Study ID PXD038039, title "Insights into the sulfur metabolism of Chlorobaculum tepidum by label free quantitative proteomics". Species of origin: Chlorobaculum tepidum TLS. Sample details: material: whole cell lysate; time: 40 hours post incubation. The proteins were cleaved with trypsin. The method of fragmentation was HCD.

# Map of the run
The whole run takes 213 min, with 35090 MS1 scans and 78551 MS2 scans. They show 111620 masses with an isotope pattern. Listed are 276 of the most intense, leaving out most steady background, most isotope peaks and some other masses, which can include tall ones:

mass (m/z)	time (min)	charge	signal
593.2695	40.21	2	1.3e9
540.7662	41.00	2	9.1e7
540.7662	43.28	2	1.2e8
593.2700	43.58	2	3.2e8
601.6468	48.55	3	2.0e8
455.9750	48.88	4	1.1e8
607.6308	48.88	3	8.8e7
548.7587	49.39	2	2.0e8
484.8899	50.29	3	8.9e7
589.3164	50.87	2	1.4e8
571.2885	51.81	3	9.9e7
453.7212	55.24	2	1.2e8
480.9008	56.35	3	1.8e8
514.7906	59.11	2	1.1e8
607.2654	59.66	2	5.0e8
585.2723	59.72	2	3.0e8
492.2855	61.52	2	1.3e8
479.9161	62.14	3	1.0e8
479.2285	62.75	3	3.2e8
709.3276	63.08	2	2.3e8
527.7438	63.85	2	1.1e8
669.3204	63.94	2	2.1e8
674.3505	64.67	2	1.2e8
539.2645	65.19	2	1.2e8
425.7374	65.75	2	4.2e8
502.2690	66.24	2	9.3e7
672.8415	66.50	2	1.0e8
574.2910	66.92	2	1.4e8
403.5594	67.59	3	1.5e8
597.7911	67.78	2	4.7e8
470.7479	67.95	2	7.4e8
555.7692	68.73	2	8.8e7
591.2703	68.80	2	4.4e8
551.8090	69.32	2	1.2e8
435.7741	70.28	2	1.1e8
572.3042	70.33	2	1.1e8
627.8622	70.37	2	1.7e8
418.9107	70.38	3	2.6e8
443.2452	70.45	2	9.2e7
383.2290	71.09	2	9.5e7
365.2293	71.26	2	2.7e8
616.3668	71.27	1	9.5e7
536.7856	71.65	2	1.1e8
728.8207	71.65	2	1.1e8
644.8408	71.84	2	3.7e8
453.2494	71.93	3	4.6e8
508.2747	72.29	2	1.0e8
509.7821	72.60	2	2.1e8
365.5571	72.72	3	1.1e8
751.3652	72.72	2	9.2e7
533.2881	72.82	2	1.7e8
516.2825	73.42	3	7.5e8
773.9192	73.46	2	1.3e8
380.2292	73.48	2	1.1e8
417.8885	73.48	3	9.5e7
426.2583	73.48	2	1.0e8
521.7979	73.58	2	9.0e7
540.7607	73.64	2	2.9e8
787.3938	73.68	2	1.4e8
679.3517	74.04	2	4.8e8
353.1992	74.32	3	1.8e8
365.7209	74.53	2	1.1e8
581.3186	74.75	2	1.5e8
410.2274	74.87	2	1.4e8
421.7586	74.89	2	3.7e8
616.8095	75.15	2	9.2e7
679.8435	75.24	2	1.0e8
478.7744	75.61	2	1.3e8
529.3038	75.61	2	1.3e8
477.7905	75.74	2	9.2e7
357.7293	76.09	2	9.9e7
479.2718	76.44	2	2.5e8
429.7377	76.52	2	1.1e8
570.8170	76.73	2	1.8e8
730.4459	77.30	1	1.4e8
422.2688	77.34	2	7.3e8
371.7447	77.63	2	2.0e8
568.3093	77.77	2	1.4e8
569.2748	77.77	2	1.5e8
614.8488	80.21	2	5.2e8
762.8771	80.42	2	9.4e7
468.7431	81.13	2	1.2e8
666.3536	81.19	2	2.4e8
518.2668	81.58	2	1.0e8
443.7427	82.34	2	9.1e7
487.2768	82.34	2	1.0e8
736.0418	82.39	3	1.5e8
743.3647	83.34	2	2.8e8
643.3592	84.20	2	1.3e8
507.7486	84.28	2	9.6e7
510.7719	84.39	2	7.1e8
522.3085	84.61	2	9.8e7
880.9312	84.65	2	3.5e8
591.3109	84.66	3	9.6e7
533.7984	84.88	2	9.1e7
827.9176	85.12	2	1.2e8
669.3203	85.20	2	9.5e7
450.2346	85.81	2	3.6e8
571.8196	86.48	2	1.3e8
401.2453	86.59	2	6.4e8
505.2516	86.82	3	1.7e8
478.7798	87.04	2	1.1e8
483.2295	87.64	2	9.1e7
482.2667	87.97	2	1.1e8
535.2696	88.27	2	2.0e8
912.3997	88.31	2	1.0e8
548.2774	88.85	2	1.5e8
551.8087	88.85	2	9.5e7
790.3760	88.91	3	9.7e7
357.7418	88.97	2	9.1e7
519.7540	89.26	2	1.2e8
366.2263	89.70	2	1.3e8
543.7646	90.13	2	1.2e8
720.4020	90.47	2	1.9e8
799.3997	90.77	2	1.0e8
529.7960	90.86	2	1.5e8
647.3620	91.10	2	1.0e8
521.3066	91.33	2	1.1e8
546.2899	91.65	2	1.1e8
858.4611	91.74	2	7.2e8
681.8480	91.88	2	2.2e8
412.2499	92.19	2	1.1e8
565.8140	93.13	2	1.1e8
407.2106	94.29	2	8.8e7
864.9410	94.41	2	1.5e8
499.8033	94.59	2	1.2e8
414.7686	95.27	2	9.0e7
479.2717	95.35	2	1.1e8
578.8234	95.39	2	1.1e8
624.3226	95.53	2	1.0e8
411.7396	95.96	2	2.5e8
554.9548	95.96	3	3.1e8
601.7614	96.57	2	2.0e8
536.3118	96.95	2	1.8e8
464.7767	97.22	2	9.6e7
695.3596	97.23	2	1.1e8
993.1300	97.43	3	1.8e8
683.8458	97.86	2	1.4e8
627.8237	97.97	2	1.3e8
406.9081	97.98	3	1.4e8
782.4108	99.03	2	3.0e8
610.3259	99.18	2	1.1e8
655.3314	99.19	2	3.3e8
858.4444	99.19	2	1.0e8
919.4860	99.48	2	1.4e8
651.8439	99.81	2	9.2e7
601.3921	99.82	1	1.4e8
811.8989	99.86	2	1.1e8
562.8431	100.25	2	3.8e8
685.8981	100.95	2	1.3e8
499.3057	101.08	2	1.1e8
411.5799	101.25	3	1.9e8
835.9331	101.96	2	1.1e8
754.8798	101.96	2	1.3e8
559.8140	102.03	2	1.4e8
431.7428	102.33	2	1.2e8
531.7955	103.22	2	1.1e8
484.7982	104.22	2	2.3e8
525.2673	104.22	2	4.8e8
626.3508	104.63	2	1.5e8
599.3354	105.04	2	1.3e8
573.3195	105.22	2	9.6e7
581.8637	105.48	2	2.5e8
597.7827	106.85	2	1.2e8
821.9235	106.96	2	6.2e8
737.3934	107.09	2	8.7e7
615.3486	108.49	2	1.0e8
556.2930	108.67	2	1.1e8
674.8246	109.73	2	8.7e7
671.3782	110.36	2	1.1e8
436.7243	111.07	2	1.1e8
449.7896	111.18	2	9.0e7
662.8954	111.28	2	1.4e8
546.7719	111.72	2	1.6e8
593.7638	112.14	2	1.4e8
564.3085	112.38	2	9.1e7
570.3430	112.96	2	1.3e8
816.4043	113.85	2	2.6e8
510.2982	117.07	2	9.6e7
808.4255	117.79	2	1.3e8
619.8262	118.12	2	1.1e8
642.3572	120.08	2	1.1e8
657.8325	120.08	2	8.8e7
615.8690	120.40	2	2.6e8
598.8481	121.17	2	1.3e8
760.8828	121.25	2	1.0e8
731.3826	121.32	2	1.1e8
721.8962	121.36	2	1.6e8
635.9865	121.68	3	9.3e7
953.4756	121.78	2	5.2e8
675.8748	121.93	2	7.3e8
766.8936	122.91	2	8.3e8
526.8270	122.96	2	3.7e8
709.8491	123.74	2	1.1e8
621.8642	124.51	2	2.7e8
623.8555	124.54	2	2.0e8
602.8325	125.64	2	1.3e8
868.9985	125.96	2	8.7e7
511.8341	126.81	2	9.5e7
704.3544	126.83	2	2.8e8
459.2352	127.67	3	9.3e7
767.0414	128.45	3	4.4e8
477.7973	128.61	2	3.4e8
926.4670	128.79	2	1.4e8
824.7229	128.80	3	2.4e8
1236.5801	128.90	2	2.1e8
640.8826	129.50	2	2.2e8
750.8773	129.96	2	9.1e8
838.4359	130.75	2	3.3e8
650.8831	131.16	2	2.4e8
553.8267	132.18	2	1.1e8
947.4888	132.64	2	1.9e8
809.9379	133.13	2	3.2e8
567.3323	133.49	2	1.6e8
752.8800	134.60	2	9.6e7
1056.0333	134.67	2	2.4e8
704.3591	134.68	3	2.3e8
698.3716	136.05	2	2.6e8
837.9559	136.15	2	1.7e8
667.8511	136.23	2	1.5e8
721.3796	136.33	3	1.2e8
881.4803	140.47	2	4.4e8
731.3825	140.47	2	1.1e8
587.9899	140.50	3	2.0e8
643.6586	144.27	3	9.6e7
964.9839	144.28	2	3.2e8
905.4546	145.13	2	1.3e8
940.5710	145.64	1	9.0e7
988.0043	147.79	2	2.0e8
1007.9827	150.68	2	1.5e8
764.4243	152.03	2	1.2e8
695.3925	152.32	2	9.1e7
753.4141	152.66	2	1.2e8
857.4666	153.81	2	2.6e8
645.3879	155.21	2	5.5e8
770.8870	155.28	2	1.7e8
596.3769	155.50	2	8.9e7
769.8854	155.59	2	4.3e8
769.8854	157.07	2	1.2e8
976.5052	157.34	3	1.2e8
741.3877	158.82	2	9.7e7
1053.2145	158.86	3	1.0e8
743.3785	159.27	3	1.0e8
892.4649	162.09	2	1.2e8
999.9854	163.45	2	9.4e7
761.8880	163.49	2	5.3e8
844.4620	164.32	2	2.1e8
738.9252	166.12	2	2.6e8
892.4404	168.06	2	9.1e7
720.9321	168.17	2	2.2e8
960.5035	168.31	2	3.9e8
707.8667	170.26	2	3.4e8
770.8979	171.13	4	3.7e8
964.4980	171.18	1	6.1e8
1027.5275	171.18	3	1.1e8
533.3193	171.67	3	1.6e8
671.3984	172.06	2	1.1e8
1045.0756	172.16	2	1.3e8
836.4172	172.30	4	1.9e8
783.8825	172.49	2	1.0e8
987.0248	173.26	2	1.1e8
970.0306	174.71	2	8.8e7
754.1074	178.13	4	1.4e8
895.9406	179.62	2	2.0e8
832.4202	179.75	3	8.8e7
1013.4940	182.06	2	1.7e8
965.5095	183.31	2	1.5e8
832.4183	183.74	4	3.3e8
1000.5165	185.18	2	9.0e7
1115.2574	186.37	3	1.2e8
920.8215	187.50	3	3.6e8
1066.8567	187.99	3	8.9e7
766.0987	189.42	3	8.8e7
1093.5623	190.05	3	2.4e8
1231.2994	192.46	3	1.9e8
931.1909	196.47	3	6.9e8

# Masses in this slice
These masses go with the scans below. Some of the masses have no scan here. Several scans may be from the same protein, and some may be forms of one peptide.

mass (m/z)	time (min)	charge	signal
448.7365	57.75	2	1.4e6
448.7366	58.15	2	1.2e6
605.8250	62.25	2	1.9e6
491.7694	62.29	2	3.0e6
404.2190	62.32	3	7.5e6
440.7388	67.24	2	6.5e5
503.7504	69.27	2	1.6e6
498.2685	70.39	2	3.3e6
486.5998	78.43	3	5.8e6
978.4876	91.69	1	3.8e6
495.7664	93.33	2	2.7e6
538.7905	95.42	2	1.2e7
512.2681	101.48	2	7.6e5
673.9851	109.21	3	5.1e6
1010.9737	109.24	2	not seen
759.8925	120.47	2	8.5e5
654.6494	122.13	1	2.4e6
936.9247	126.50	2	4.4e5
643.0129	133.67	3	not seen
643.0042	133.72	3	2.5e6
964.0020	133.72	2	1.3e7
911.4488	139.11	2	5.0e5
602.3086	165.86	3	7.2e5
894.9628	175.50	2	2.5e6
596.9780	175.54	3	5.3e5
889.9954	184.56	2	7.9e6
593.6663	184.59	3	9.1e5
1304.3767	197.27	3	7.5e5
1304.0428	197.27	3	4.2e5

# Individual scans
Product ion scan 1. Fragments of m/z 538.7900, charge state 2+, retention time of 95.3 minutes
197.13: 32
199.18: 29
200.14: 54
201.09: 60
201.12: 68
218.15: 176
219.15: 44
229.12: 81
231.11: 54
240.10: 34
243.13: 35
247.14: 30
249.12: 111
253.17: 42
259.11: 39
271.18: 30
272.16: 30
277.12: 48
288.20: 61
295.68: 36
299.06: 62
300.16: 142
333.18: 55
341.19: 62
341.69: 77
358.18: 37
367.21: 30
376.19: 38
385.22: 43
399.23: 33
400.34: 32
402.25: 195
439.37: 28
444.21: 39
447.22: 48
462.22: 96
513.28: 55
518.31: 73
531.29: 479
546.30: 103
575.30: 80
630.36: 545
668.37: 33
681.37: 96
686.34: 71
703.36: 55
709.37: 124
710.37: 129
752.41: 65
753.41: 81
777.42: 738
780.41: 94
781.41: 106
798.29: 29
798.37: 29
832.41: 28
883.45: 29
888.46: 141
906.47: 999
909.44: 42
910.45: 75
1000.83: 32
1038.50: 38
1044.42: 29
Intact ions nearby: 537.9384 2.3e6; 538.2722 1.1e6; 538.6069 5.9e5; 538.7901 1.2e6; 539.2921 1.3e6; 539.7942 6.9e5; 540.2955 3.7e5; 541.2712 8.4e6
Best match: AVEFVENIR
Certainty: almost certain, 99%
Peak assignments: int VE-CO at 201.12, int FV-CO at 219.15, int VE at 229.12, int FV at 247.14, int EF-CO at 249.12, int EF-H2O at 259.11, y2-NH3 at 271.18, a3 at 272.16, int EF at 277.12, y2 at 288.20, b3 at 300.16, int VEF-H2O at 358.18, int VEF at 376.19, y3-NH3 at 385.22, y3 at 402.25, b4 at 447.22, y4-H2O at 513.28, y4 at 531.29, y5 at 630.36, y6 at 777.42, y7-H2O at 888.46, y7 at 906.47
Apparently also in the isolation window: LREFYAEQIEDAK [z=3] - y2 at 218.15, y3 at 333.18, b3 at 399.23, y4 at 462.22, b4 at 546.30, y5 at 575.30, y6 at 703.36, b5 at 709.37, b6 at 780.41, b7 at 909.44

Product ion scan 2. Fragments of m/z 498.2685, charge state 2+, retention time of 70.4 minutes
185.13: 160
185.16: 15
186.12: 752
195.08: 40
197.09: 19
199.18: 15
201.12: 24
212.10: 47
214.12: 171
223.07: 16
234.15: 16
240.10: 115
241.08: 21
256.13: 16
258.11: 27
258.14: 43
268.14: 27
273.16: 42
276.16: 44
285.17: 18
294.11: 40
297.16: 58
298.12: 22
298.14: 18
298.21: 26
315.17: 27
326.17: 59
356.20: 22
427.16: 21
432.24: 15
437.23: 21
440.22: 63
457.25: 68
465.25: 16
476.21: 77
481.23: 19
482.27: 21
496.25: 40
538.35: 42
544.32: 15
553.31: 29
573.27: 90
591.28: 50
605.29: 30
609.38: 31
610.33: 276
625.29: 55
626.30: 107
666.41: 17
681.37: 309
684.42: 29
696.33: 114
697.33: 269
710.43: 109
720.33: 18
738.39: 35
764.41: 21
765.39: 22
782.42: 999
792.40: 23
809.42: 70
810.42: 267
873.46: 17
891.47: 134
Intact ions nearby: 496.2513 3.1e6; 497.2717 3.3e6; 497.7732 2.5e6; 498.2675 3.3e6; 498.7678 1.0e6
Best match: unassigned
Several fragments fit a peptide of similar m/z: AIIAESYAR [z=2] - b2 at 185.13, b3 at 298.21, y4 at 496.25, y5 at 625.29, y6 at 696.33, y7 at 809.42

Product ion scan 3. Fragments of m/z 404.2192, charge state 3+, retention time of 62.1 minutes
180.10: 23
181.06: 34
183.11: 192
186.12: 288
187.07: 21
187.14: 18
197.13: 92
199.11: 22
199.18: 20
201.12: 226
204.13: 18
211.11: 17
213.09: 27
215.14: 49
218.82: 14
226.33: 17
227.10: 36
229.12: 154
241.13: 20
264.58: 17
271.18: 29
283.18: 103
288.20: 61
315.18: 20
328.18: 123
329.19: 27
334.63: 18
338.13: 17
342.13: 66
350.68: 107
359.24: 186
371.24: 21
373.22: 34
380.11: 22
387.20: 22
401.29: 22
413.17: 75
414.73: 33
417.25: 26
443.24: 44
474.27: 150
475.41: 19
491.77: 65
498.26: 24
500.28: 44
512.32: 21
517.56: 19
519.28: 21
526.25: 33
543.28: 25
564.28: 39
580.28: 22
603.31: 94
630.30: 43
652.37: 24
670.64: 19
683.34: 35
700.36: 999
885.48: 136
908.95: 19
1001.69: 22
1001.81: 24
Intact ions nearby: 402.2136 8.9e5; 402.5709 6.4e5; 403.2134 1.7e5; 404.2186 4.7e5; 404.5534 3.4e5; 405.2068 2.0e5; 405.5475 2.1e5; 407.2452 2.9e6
Best match: LDPGKPEDAIR
Certainty: almost certain, 99%
Peak assignments: int GK at 186.12, int DA at 187.07, int PE-CO at 199.11, a2 at 201.12, b2-H2O at 211.11, int DP at 213.09, int PE at 227.10, b2 at 229.12, y2-NH3 at 271.18, int PGK at 283.18, y2 at 288.20, y9+++ at 328.18, int PED at 342.13, y6++ at 350.68, y3 at 359.24, int PEDA at 413.17, y7++ at 414.73, y8++ at 443.24, y4 at 474.27, y9++ at 491.77, int PEDAI at 526.25, y5 at 603.31, y6-NH3 at 683.34, y6 at 700.36, y8 at 885.48

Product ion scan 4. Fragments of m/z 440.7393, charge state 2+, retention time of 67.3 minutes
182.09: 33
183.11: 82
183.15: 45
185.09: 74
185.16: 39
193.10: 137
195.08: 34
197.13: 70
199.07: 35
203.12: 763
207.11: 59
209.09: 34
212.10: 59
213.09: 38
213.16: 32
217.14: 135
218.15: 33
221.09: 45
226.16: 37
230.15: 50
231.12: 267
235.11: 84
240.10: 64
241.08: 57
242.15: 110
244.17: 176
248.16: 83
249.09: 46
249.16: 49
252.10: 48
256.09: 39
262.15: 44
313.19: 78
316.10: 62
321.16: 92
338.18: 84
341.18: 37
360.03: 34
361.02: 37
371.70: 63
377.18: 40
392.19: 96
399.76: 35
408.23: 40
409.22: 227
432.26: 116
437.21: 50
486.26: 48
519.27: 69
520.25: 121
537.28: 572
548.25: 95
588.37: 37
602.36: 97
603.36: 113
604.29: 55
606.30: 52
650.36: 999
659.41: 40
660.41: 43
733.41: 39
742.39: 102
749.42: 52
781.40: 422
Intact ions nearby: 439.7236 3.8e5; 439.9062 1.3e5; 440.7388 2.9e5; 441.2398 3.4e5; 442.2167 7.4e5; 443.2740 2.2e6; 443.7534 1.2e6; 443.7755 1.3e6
Best match: VMIQAYR
Certainty: almost certain, 99%
Peak assignments: a2 at 203.12, int AY-CO at 207.11, b2 at 231.12, int AY at 235.11, int IQ at 242.15, int IQA at 313.19, y2-NH3 at 321.16, y2 at 338.18, y3-NH3 at 392.19, y3 at 409.22, y4-H2O at 519.27, y4-NH3 at 520.25, y4 at 537.28, y5 at 650.36, y6 at 781.40

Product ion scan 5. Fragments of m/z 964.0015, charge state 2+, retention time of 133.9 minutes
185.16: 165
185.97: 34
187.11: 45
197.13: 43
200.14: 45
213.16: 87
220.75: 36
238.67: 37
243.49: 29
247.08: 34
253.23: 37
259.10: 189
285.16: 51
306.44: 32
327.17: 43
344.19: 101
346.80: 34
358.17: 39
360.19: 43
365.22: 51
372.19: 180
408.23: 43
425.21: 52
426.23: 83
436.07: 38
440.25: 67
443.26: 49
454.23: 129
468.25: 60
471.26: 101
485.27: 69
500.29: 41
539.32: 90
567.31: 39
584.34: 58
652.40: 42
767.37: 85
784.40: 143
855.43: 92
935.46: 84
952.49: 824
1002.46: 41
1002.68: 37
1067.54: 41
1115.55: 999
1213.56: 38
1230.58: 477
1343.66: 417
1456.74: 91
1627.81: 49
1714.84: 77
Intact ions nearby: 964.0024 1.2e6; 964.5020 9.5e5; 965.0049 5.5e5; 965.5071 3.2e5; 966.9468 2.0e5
Best match: LVSGNIIDYPAPVYSYR
Certainty: almost certain, 99%
Peak assignments: a2 at 185.16, int VS at 187.11, int PV at 197.13, b2 at 213.16, int SGN at 259.10, int GNI at 285.16, int VSGN at 358.17, int PVY at 360.19, int PAPV at 365.22, int SGNI at 372.19, y3 at 425.21, a5 at 443.26, b5-NH3 at 454.23, b5 at 471.26, b6-NH3 at 567.31, b6 at 584.34, y6-NH3 at 767.37, y6 at 784.40, y7 at 855.43, y8-NH3 at 935.46, y8 at 952.49, y9 at 1115.55, y10-NH3 at 1213.56, y10 at 1230.58, y11 at 1343.66, y12 at 1456.74, y14 at 1627.81, y15 at 1714.84

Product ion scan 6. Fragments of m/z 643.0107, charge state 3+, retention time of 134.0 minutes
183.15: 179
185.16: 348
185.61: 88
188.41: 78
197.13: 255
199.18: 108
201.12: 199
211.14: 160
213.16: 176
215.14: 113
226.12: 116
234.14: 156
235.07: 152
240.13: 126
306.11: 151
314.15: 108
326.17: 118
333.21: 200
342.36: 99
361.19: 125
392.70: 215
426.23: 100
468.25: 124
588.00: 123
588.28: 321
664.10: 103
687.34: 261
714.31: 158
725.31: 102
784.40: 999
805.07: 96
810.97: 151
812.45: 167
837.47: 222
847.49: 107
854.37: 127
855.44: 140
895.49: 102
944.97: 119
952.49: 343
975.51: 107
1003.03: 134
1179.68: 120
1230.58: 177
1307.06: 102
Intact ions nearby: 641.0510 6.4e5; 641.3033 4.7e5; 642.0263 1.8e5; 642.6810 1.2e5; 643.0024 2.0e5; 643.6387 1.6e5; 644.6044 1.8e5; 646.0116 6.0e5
Same neutral mass as scan 5, in a different charge state and at about the same time. Recurring here: that scan's b2, y6, y7, y8 and y10.
Best match: LVSGNIIDYPAPVYSYR
Certainty: highly likely, 90%
Peak assignments: a2 at 185.16, int PV at 197.13, b2 at 213.16, y6++ at 392.70, y4 at 588.28, y5 at 687.34, y6 at 784.40, b8 at 812.45, y7 at 855.44, y8 at 952.49, b9 at 975.51, y10 at 1230.58

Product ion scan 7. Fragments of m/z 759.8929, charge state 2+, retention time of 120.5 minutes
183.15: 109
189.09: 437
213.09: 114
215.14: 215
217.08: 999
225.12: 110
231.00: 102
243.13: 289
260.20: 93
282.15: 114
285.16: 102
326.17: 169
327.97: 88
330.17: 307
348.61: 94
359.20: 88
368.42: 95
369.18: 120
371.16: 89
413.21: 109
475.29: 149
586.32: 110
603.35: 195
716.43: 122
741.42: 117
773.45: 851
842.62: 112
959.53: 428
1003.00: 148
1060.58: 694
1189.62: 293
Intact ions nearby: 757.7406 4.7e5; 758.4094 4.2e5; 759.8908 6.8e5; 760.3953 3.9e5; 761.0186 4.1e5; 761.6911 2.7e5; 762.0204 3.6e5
Best match: SELETWGLQNTIK
Certainty: almost certain, 99%
Peak assignments: a2 at 189.09, int TI at 215.14, b2 at 217.08, int EL-H2O at 225.12, int EL at 243.13, y2 at 260.20, b3 at 330.17, y4 at 475.29, y5-NH3 at 586.32, y5 at 603.35, y6 at 716.43, y7 at 773.45, y8 at 959.53, y9 at 1060.58, y10 at 1189.62

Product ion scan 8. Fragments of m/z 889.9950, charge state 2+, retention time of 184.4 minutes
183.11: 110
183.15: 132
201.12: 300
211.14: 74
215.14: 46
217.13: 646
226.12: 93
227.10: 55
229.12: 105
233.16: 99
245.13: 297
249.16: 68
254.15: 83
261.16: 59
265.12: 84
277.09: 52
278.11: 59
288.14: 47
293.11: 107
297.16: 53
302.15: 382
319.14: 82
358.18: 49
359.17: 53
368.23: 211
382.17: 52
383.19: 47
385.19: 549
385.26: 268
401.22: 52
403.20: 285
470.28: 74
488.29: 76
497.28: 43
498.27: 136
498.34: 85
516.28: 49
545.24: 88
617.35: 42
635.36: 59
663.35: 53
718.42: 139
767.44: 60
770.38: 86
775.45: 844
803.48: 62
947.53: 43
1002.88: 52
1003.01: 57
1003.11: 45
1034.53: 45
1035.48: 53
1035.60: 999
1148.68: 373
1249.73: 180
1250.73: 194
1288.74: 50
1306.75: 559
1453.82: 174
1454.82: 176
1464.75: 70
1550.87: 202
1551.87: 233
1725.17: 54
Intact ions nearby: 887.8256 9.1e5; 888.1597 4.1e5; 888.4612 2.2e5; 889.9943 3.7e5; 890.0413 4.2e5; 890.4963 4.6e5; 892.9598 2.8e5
Best match: EVPFGTIFLGGYLPIR
Certainty: almost certain, 99%
Peak assignments: int LP-CO at 183.15, a2 at 201.12, int LP at 211.14, int TI at 215.14, int PF-CO at 217.13, b2 at 229.12, int IF-CO at 233.16, int PF at 245.13, int IF at 261.16, int GGY at 278.11, int PFG at 302.15, y3-NH3 at 368.23, y3 at 385.26, int VPFG at 401.22, int PFGT at 403.20, y4 at 498.34, int PFGTI at 516.28, int PFGTIF at 663.35, y6 at 718.42, y7 at 775.45, y9 at 1035.60, y10 at 1148.68, y11 at 1249.73, y11 isotope at 1250.73, y12-H2O at 1288.74, y12 at 1306.75, y13 at 1453.82, y13 isotope at 1454.82, y14 at 1550.87, y14 isotope at 1551.87

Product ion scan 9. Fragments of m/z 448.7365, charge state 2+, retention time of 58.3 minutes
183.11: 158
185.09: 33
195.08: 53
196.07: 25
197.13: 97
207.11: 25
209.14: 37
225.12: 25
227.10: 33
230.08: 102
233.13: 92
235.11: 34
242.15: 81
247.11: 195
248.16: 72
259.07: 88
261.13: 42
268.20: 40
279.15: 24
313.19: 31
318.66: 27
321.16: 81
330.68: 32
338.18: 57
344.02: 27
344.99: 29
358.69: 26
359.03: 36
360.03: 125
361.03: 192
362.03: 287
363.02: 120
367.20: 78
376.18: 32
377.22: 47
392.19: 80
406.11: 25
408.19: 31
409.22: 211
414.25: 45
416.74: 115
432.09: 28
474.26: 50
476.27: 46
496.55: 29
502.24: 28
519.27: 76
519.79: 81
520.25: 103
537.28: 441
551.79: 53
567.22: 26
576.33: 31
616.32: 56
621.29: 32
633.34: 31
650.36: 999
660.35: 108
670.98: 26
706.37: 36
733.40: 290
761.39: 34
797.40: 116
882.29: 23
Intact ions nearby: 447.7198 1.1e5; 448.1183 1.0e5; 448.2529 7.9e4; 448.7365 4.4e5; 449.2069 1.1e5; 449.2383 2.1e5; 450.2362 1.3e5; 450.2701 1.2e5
Compared with scan 4, this peptide measures about 15.99 Da heavier. Shared peaks include that scan's y2, y3, y4 and y5. Moved by the same mass: that scan's b2 to 247.11, y6 to 797.40.
Best match: VM[+15.9949]IQAYR
Certainty: almost certain, 99%
Peak assignments: b2-CH4SO at 183.11, int AY-CO at 207.11, int M[+15.9949]I-CO at 233.13, int AY at 235.11, int IQ at 242.15, b2 at 247.11, int M[+15.9949]I at 261.13, int IQA at 313.19, y2-NH3 at 321.16, y2 at 338.18, y3-NH3 at 392.19, y3 at 409.22, p-CH4SO++ at 416.74, y4-H2O at 519.27, y4-NH3 at 520.25, y4 at 537.28, y5-NH3 at 633.34, y5 at 650.36, y6-CH4SO at 733.40, y6 at 797.40

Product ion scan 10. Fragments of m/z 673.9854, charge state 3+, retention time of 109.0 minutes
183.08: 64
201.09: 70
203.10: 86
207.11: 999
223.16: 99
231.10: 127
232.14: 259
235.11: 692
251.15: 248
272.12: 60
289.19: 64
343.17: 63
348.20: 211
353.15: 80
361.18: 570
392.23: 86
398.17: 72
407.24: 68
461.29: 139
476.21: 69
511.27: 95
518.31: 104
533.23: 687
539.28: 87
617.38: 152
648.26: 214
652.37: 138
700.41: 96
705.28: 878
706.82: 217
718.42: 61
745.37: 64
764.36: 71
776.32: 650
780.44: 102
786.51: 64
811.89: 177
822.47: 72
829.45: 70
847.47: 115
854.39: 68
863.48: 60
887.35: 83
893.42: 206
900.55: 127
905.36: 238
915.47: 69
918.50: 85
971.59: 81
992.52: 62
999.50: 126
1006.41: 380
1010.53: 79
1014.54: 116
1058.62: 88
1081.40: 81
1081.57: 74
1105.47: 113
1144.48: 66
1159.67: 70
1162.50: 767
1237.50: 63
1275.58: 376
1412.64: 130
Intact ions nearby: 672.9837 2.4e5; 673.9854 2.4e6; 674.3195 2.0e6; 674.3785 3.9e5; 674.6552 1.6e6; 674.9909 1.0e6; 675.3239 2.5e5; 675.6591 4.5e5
Best match: YAYPLHLGVTEAGDGDEGR
Certainty: almost certain, 99%
Peak assignments: int TE-CO at 203.10, a2 at 207.11, int LH-CO at 223.16, int TE at 231.10, y2 at 232.14, b2 at 235.11, int LH at 251.15, y3-H2O at 343.17, int PLH at 348.20, y3 at 361.18, b3 at 398.17, int HLGV at 407.24, int PLHL at 461.29, y4 at 476.21, int YPLH at 511.27, int PLHLG at 518.31, y5 at 533.23, int PLHLGV at 617.38, y6 at 648.26, y7 at 705.28, y14++ at 706.82, b6 at 745.37, y8 at 776.32, y16++ at 811.89, y9-H2O at 887.35, y17++ at 893.42, y9 at 905.36, b8 at 915.47, y10 at 1006.41, b9 at 1014.54, y11 at 1105.47, y12-H2O at 1144.48, y12 at 1162.50, y13 at 1275.58, y14 at 1412.64
Apparently also in the isolation window: EALDESDHSDVGILSYAAK [z=3] - b2 at 201.09, y3 at 289.19, y5 at 539.28, y6 at 652.37, y8 at 822.47

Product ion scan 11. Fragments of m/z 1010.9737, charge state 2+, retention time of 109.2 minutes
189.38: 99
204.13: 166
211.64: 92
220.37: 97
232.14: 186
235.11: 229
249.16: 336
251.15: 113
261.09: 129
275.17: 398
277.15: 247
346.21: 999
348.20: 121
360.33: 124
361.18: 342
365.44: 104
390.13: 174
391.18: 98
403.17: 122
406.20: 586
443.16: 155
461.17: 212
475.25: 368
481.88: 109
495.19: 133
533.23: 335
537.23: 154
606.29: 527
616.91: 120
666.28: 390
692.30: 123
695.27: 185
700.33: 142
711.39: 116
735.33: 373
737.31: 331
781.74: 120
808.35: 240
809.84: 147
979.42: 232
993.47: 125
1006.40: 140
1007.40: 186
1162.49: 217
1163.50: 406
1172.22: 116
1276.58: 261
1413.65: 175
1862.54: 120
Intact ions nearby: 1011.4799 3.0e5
Best match: YAYPLHLGVTEAGDGDEGR with an M+1 precursor
Certainty: more likely than not, 70%
Could also be: something unlisted [less likely, 30%]
Peak assignments: y2 at 232.14, b2 at 235.11, y3 at 361.18, y10-NH3++ at 495.19, y5 at 533.23, y10 at 1006.40, y10 isotope at 1007.40, y12 at 1162.49, y12 isotope at 1163.50

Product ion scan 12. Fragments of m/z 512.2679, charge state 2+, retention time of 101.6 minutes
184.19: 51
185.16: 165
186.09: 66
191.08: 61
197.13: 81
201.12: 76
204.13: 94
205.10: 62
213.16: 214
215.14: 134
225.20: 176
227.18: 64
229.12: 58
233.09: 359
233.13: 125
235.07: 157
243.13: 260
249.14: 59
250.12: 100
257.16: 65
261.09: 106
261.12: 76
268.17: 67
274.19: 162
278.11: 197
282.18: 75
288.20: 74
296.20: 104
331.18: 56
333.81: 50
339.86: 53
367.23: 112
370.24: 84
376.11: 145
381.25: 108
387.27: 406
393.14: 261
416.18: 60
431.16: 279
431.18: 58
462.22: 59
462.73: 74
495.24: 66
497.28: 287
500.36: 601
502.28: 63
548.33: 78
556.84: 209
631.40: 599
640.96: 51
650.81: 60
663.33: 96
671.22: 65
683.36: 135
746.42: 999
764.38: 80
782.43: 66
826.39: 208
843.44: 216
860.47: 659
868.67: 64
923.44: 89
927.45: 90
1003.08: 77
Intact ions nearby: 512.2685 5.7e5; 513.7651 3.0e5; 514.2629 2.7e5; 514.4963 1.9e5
Best match: YNDMLLVR
Certainty: almost certain, 99%
Peak assignments: int LV-CO at 185.16, int LV at 213.16, int LL at 227.18, a2 at 250.12, y2-NH3 at 257.16, b2-NH3 at 261.09, y2 at 274.19, b2 at 278.11, y3-NH3 at 370.24, b3-NH3 at 376.11, y3 at 387.27, b3 at 393.14, y4 at 500.36, y5 at 631.40, y6 at 746.42, y7-NH3 at 843.44, y7 at 860.47

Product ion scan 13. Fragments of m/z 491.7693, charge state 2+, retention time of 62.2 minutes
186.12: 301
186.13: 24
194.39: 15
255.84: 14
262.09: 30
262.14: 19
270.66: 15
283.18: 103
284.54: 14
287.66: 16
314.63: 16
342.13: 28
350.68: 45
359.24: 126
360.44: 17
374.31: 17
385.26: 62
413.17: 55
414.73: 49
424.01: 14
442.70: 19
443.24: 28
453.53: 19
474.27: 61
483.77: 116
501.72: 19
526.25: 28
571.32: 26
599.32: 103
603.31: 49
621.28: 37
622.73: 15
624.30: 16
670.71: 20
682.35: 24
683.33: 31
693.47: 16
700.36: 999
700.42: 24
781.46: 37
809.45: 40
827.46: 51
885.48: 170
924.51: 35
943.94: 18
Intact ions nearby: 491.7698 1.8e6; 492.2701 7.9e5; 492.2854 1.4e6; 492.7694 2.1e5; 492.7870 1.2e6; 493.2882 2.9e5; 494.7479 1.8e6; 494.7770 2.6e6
Against scan 3, this peptide measures about 228.11 Da lighter. The two peak together, so the shorter may have broken off the longer in the ion source. Shared peaks include that scan's y3, y4, y5, y6, y6++, y7++, y8 and y8++.
Best match: PGKPEDAIR
Certainty: almost certain, 99%
Peak assignments: int GK at 186.12, b3 at 283.18, int PED at 342.13, y6++ at 350.68, y3 at 359.24, int PEDA at 413.17, y7++ at 414.73, y8++ at 443.24, y4 at 474.27, int PEDAI at 526.25, y5 at 603.31, b6 at 624.30, y6-H2O at 682.35, y6-NH3 at 683.33, y6 at 700.36, y8 at 885.48

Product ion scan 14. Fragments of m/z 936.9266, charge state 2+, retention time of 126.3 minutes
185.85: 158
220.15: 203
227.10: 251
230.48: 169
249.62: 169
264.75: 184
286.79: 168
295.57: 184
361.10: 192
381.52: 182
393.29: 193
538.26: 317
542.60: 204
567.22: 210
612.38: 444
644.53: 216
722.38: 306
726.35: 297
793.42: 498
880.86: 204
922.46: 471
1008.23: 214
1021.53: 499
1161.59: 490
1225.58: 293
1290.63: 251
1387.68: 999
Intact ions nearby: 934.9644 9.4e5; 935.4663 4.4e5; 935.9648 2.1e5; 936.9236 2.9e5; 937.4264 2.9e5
Best match: YGNSPEGM[+15.9949]VEAALEFSR
Certainty: highly likely, 90%
Peak assignments: y4 at 538.26, y6 at 722.38, y13++ at 726.35, y7 at 793.42, y8 at 922.46, y9 at 1021.53, y11-CH4SO at 1161.59, y11 at 1225.58, y12-CH4SO at 1290.63, y13-CH4SO at 1387.68

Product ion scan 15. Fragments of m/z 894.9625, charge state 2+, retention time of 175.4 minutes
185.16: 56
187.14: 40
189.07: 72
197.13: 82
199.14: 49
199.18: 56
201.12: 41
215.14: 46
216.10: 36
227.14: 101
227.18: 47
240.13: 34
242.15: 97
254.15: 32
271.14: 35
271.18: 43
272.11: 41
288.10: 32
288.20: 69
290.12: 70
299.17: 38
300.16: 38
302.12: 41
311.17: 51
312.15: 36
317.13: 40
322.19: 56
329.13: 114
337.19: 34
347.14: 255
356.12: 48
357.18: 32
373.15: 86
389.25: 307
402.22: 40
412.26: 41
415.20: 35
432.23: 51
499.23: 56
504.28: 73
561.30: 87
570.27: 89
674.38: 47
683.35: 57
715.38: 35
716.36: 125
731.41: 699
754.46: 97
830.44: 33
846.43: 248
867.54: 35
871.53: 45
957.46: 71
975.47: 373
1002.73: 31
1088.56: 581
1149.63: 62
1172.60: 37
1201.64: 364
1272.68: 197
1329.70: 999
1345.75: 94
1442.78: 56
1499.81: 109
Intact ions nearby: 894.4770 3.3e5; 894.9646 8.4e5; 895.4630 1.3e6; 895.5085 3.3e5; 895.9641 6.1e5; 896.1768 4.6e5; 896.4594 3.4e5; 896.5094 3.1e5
Best match: SAMGIGALLEDGLGDTIR
Certainty: almost certain, 99%
Peak assignments: int TI-CO at 187.14, int MG at 189.07, int TI-H2O at 197.13, int LL-CO at 199.18, int TI at 215.14, int LL at 227.18, int IGA at 242.15, y2-NH3 at 271.18, b3-H2O at 272.11, y2 at 288.20, b3 at 290.12, int GIGA at 299.17, b4-H2O at 329.13, b4 at 347.14, y3 at 389.25, b6-H2O at 499.23, y4 at 504.28, y5 at 561.30, b7-H2O at 570.27, y6 at 674.38, b8-H2O at 683.35, y7 at 731.41, y8 at 846.43, y9-H2O at 957.46, y9 at 975.47, y10 at 1088.56, y11 at 1201.64, y12 at 1272.68, y13 at 1329.70, y14 at 1442.78, y15 at 1499.81
Apparently also in the isolation window: RAVIGTGVILNGSTPVYDLVNGTVLR [z=3] - b8 at 754.46, b9 at 867.54, y8 at 871.53, y10 at 1149.63, y12 at 1345.75

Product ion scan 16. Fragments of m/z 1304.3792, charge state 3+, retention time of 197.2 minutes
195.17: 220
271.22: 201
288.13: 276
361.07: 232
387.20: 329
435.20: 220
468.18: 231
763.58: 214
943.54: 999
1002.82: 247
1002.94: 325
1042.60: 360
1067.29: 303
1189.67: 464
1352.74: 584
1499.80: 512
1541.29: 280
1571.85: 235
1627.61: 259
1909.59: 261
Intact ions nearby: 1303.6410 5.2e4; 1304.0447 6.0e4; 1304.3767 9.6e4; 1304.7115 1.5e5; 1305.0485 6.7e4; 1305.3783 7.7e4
Best match: TWVWSTSSPVPIILLNVFLWAFYFVPSLLAWTR with an M+1 precursor
Certainty: about even, 60%
Could also be: something unlisted [about even, 40%]
Peak assignments: b2 at 288.13, b3 at 387.20, y8 at 943.54, y9 at 1042.60, y10 at 1189.67, y11 at 1352.74, y12 at 1499.80

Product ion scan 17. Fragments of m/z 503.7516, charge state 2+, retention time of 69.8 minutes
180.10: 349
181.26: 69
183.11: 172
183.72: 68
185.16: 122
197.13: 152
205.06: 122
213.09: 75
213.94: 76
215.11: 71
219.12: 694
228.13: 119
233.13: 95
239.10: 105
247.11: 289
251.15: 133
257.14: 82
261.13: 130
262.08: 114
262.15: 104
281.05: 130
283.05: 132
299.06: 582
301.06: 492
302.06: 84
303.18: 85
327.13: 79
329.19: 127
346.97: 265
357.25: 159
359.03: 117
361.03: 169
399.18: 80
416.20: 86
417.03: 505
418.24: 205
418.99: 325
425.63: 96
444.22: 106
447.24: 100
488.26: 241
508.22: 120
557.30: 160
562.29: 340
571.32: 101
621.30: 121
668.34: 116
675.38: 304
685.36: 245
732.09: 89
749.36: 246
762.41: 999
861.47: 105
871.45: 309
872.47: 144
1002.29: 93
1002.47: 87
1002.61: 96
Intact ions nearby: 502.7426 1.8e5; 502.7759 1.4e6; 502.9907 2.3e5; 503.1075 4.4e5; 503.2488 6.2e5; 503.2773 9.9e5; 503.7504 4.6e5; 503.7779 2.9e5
Best match: no peptide assigned

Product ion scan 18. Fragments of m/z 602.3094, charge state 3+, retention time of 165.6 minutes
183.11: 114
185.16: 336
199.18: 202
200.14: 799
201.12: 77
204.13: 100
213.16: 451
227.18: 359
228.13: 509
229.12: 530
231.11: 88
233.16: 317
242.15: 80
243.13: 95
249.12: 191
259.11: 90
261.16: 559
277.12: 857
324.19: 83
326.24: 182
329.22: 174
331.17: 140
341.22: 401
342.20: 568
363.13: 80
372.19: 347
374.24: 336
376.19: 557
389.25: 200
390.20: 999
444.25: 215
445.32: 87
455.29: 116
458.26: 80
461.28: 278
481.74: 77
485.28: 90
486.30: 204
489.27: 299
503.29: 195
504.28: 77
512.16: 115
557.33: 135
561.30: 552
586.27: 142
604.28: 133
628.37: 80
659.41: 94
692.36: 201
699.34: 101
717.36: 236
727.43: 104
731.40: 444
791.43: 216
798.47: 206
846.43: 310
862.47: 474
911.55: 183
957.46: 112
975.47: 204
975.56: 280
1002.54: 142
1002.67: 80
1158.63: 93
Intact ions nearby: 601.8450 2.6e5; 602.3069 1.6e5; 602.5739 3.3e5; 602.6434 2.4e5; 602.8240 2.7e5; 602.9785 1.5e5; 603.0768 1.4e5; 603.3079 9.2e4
Compared with scan 15, the neutral mass is about 16.00 Da heavier. Shared peaks include that scan's y3, y4, y5, y7, y8 and y9. Shifted by that mass: that scan's b4 to 363.13.
Best match: SAM[+15.9949]GIGALLEDGLGDTIR
Certainty: almost certain, 99%
Peak assignments: b4 at 363.13, y3 at 389.25, y4 at 504.28, y5 at 561.30, b7-H2O at 586.27, b7 at 604.28, b8-H2O at 699.34, b8 at 717.36, y7 at 731.40, y8 at 846.43, y9-H2O at 957.46, y9 at 975.47
Apparently also in the isolation window: NLLAVADM[+15.9949]LVK [z=2] - b2 at 228.13, b3 at 341.22, y6 at 692.36, y7 at 791.43, y8 at 862.47, y9 at 975.56

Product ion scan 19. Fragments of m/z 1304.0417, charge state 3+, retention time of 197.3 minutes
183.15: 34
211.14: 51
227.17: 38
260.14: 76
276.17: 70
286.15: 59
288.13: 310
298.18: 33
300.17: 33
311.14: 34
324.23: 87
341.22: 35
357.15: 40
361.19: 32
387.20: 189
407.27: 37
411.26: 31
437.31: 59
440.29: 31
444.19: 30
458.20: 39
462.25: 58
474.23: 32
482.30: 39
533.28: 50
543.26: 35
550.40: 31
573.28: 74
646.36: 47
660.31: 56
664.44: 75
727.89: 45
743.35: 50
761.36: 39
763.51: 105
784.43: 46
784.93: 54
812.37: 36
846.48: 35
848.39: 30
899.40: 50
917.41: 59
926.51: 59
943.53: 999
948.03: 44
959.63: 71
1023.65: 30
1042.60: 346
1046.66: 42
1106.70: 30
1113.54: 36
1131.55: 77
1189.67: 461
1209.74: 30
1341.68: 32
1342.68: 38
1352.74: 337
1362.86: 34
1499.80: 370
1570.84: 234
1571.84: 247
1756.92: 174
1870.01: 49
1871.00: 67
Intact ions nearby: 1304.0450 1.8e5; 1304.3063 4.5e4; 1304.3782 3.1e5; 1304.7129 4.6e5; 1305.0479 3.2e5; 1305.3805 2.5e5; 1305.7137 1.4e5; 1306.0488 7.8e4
Best match: TWVWSTSSPVPIILLNVFLWAFYFVPSLLAWTR
Certainty: almost certain, 99%
Peak assignments: int PI-CO at 183.15, int PI at 211.14, int II at 227.17, a2 at 260.14, y2 at 276.17, int WV at 286.15, b2 at 288.13, int PSL at 298.18, int LW at 300.17, int FY at 311.14, int PII at 324.23, int LLN at 341.22, int NVF at 361.19, b3 at 387.20, int PVPI at 407.27, int PSLL at 411.26, int PIIL at 437.31, int LLNV at 440.29, int FYF at 458.20, y3 at 462.25, int VWST at 474.23, int PSLLA at 482.30, y4 at 533.28, int PIILL at 550.40, b4 at 573.28, y5 at 646.36, b5 at 660.31, int PIILLN at 664.44, b6-H2O at 743.35, b6 at 761.36, y7 at 846.48, b7 at 848.39, b8-H2O at 917.41, y8-NH3 at 926.51, y8 at 943.53, y9 at 1042.60, b10-H2O at 1113.54, b10 at 1131.55, y10 at 1189.67, b12 at 1341.68, b12 isotope at 1342.68, y11 at 1352.74, y12 at 1499.80, y13 at 1570.84, y13 isotope at 1571.84, y14 at 1756.92, y15 at 1870.01

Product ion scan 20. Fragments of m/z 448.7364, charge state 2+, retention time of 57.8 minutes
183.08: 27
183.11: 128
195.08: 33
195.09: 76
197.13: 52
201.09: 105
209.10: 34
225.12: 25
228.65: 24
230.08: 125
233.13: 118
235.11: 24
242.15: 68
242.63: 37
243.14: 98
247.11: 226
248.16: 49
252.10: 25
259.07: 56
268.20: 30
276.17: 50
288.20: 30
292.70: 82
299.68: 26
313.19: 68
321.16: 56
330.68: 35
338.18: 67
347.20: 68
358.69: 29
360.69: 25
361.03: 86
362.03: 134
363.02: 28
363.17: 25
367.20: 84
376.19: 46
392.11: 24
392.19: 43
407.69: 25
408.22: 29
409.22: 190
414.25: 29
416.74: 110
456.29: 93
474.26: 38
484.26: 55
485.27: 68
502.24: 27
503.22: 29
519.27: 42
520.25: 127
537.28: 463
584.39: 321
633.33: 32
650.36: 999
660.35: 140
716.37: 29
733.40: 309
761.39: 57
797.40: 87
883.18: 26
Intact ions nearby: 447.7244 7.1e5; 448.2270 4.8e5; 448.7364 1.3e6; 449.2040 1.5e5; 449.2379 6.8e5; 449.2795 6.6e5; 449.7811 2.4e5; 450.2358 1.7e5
The same precursor as scan 9. The peaks in common include that scan's b2, y2, y3, y4, y5 and y6.
Best match: VM[+15.9949]IQAYR
Certainty: almost certain, 99%
Peak assignments: b2-CH4SO at 183.11, int AY at 235.11, int IQ at 242.15, b2 at 247.11, int IQA at 313.19, y2-NH3 at 321.16, y2 at 338.18, int QAY at 363.17, y3-NH3 at 392.19, y3 at 409.22, p-CH4SO++ at 416.74, y4-H2O at 519.27, y4-NH3 at 520.25, y4 at 537.28, y5-NH3 at 633.33, y5 at 650.36, y6-CH4SO at 733.40, y6 at 797.40

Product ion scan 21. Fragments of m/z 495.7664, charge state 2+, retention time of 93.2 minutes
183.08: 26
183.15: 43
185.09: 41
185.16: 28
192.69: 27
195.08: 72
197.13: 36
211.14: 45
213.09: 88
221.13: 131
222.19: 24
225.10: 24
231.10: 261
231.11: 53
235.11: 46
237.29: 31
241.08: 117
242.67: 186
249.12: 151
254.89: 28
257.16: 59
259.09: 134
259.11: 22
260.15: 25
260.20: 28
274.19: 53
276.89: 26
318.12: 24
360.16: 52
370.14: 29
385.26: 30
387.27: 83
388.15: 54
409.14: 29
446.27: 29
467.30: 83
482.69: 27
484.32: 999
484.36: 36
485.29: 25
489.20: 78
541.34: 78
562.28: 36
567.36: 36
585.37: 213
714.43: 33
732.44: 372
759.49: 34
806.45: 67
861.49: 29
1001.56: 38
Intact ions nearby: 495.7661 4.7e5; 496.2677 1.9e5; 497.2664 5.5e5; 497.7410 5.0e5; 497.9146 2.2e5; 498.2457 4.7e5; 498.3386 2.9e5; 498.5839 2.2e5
Best match: EEFTPLVR
Certainty: almost certain, 99%
Peak assignments: int PL-CO at 183.15, int PL at 211.14, int FT-CO at 221.13, a2 at 231.10, int FT-H2O at 231.11, b2-H2O at 241.08, y4++ at 242.67, int FT at 249.12, y2-NH3 at 257.16, b2 at 259.09, y2 at 274.19, y3 at 387.27, b3-H2O at 388.15, y4-NH3 at 467.30, y4 at 484.32, b4-H2O at 489.20, y5-H2O at 567.36, y5 at 585.37, y6-H2O at 714.43, y6 at 732.44, y7 at 861.49

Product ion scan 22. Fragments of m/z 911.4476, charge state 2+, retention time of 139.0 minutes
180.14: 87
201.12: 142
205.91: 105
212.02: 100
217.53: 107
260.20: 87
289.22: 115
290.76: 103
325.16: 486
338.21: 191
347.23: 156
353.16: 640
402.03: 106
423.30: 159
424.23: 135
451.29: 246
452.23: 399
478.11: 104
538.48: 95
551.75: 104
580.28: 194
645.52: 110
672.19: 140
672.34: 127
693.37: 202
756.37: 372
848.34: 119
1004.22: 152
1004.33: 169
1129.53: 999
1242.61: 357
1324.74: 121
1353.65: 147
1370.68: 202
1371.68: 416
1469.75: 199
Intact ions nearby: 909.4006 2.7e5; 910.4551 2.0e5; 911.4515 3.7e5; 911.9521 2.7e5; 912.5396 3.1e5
Best match: SAGHVQLPFEPFSYSR
Certainty: highly likely, 90%
Peak assignments: a4 at 325.16, b4 at 353.16, a5 at 424.23, b5 at 452.23, b6 at 580.28, b7 at 693.37, y6 at 756.37, y9 at 1129.53, y10 at 1242.61, y11-NH3 at 1353.65, y11 at 1370.68, y12 at 1469.75

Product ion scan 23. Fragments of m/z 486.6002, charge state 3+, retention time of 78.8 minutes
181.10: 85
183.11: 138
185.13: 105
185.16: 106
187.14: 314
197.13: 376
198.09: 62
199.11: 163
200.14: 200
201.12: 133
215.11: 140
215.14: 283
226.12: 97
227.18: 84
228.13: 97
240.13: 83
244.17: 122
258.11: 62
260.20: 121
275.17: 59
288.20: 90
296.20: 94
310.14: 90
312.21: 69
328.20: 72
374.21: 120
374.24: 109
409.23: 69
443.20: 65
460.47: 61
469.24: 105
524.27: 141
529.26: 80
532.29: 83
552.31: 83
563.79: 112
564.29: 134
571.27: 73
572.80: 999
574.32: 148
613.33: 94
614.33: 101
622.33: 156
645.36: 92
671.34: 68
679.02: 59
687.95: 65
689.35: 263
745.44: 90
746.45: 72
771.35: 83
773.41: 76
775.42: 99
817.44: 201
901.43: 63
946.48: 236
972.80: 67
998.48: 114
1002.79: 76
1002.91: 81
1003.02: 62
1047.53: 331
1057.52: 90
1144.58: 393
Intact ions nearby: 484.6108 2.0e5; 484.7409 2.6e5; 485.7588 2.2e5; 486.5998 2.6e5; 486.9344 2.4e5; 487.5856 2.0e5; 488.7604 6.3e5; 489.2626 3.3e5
Best match: LTVPTEKDAENLK
Certainty: almost certain, 99%
Peak assignments: int PT-H2O at 181.10, int TV-H2O at 183.11, a2 at 187.14, b2-H2O at 197.13, int PT at 199.11, int NL-CO at 200.14, int TV at 201.12, b2 at 215.14, int NL at 228.13, y2 at 260.20, b3-H2O at 296.20, y3 at 374.24, y7++ at 409.23, y9++ at 524.27, y10-H2O++ at 563.79, y10-H2O++ isotope at 564.29, int PTEKD at 571.27, y10++ at 572.80, y5 at 574.32, y11-H2O++ at 613.33, y11++ at 622.33, y6-H2O at 671.34, y6 at 689.35, y7 at 817.44, y8 at 946.48, y9 at 1047.53, y10 at 1144.58

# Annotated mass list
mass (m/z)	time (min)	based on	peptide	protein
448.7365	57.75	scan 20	VM[+15.9949]IQAYR	ispG
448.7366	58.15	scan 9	VM[+15.9949]IQAYR	ispG
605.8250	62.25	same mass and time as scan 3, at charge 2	LDPGKPEDAIR	ispG
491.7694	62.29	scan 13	PGKPEDAIR	ispG
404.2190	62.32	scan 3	LDPGKPEDAIR	ispG
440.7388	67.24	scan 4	VMIQAYR	ispG
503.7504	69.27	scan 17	unassigned	-
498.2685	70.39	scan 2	unassigned	-
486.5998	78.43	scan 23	LTVPTEKDAENLK	ispG
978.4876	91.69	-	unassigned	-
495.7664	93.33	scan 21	EEFTPLVR	ispG
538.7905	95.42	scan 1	AVEFVENIR	ispG
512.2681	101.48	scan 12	YNDMLLVR	ispG
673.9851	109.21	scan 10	YAYPLHLGVTEAGDGDEGR	ispG
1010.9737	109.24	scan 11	YAYPLHLGVTEAGDGDEGR with an M+1 precursor (uncertain)	ispG, if the peptide is right
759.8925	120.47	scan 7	SELETWGLQNTIK	surE
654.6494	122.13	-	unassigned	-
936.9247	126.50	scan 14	YGNSPEGM[+15.9949]VEAALEFSR	ispG
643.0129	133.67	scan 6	LVSGNIIDYPAPVYSYR	ispG
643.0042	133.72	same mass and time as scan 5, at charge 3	LVSGNIIDYPAPVYSYR	ispG
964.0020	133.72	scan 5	LVSGNIIDYPAPVYSYR	ispG
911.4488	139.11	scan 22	SAGHVQLPFEPFSYSR	ispG
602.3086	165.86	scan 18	SAM[+15.9949]GIGALLEDGLGDTIR	ispG
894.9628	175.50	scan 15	SAMGIGALLEDGLGDTIR	ispG
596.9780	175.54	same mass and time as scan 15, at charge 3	SAMGIGALLEDGLGDTIR	ispG
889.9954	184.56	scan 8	EVPFGTIFLGGYLPIR	ispG
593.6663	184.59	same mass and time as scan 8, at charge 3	EVPFGTIFLGGYLPIR	ispG
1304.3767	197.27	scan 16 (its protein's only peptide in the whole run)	TWVWSTSSPVPIILLNVFLWAFYFVPSLLAWTR with an M+1 precursor (uncertain)	Superinfection immunity protein (Q8KCM5), if the peptide is right (rests on one peptide)
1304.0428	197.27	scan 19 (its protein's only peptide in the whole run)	TWVWSTSSPVPIILLNVFLWAFYFVPSLLAWTR	Superinfection immunity protein (Q8KCM5) (rests on one peptide)

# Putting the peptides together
- Scans 1, 3, 4, 5, 6, 8, 9, 10, 12, 13, 14, 15, 18, 20, 21, 22 and 23: 13 peptides of 4-hydroxy-3-methylbut-2-en-1-yl diphosphate synthase (flavodoxin) (ispG, Q8KG23). These scans cover residues 58-74, 80-95, 127-139, 168-176, 207-214, 240-256, 277-283, 295-313, 316-333, 354-361, 379-394 and 437-447 of its 746 residues. Scan 11 may belong here too.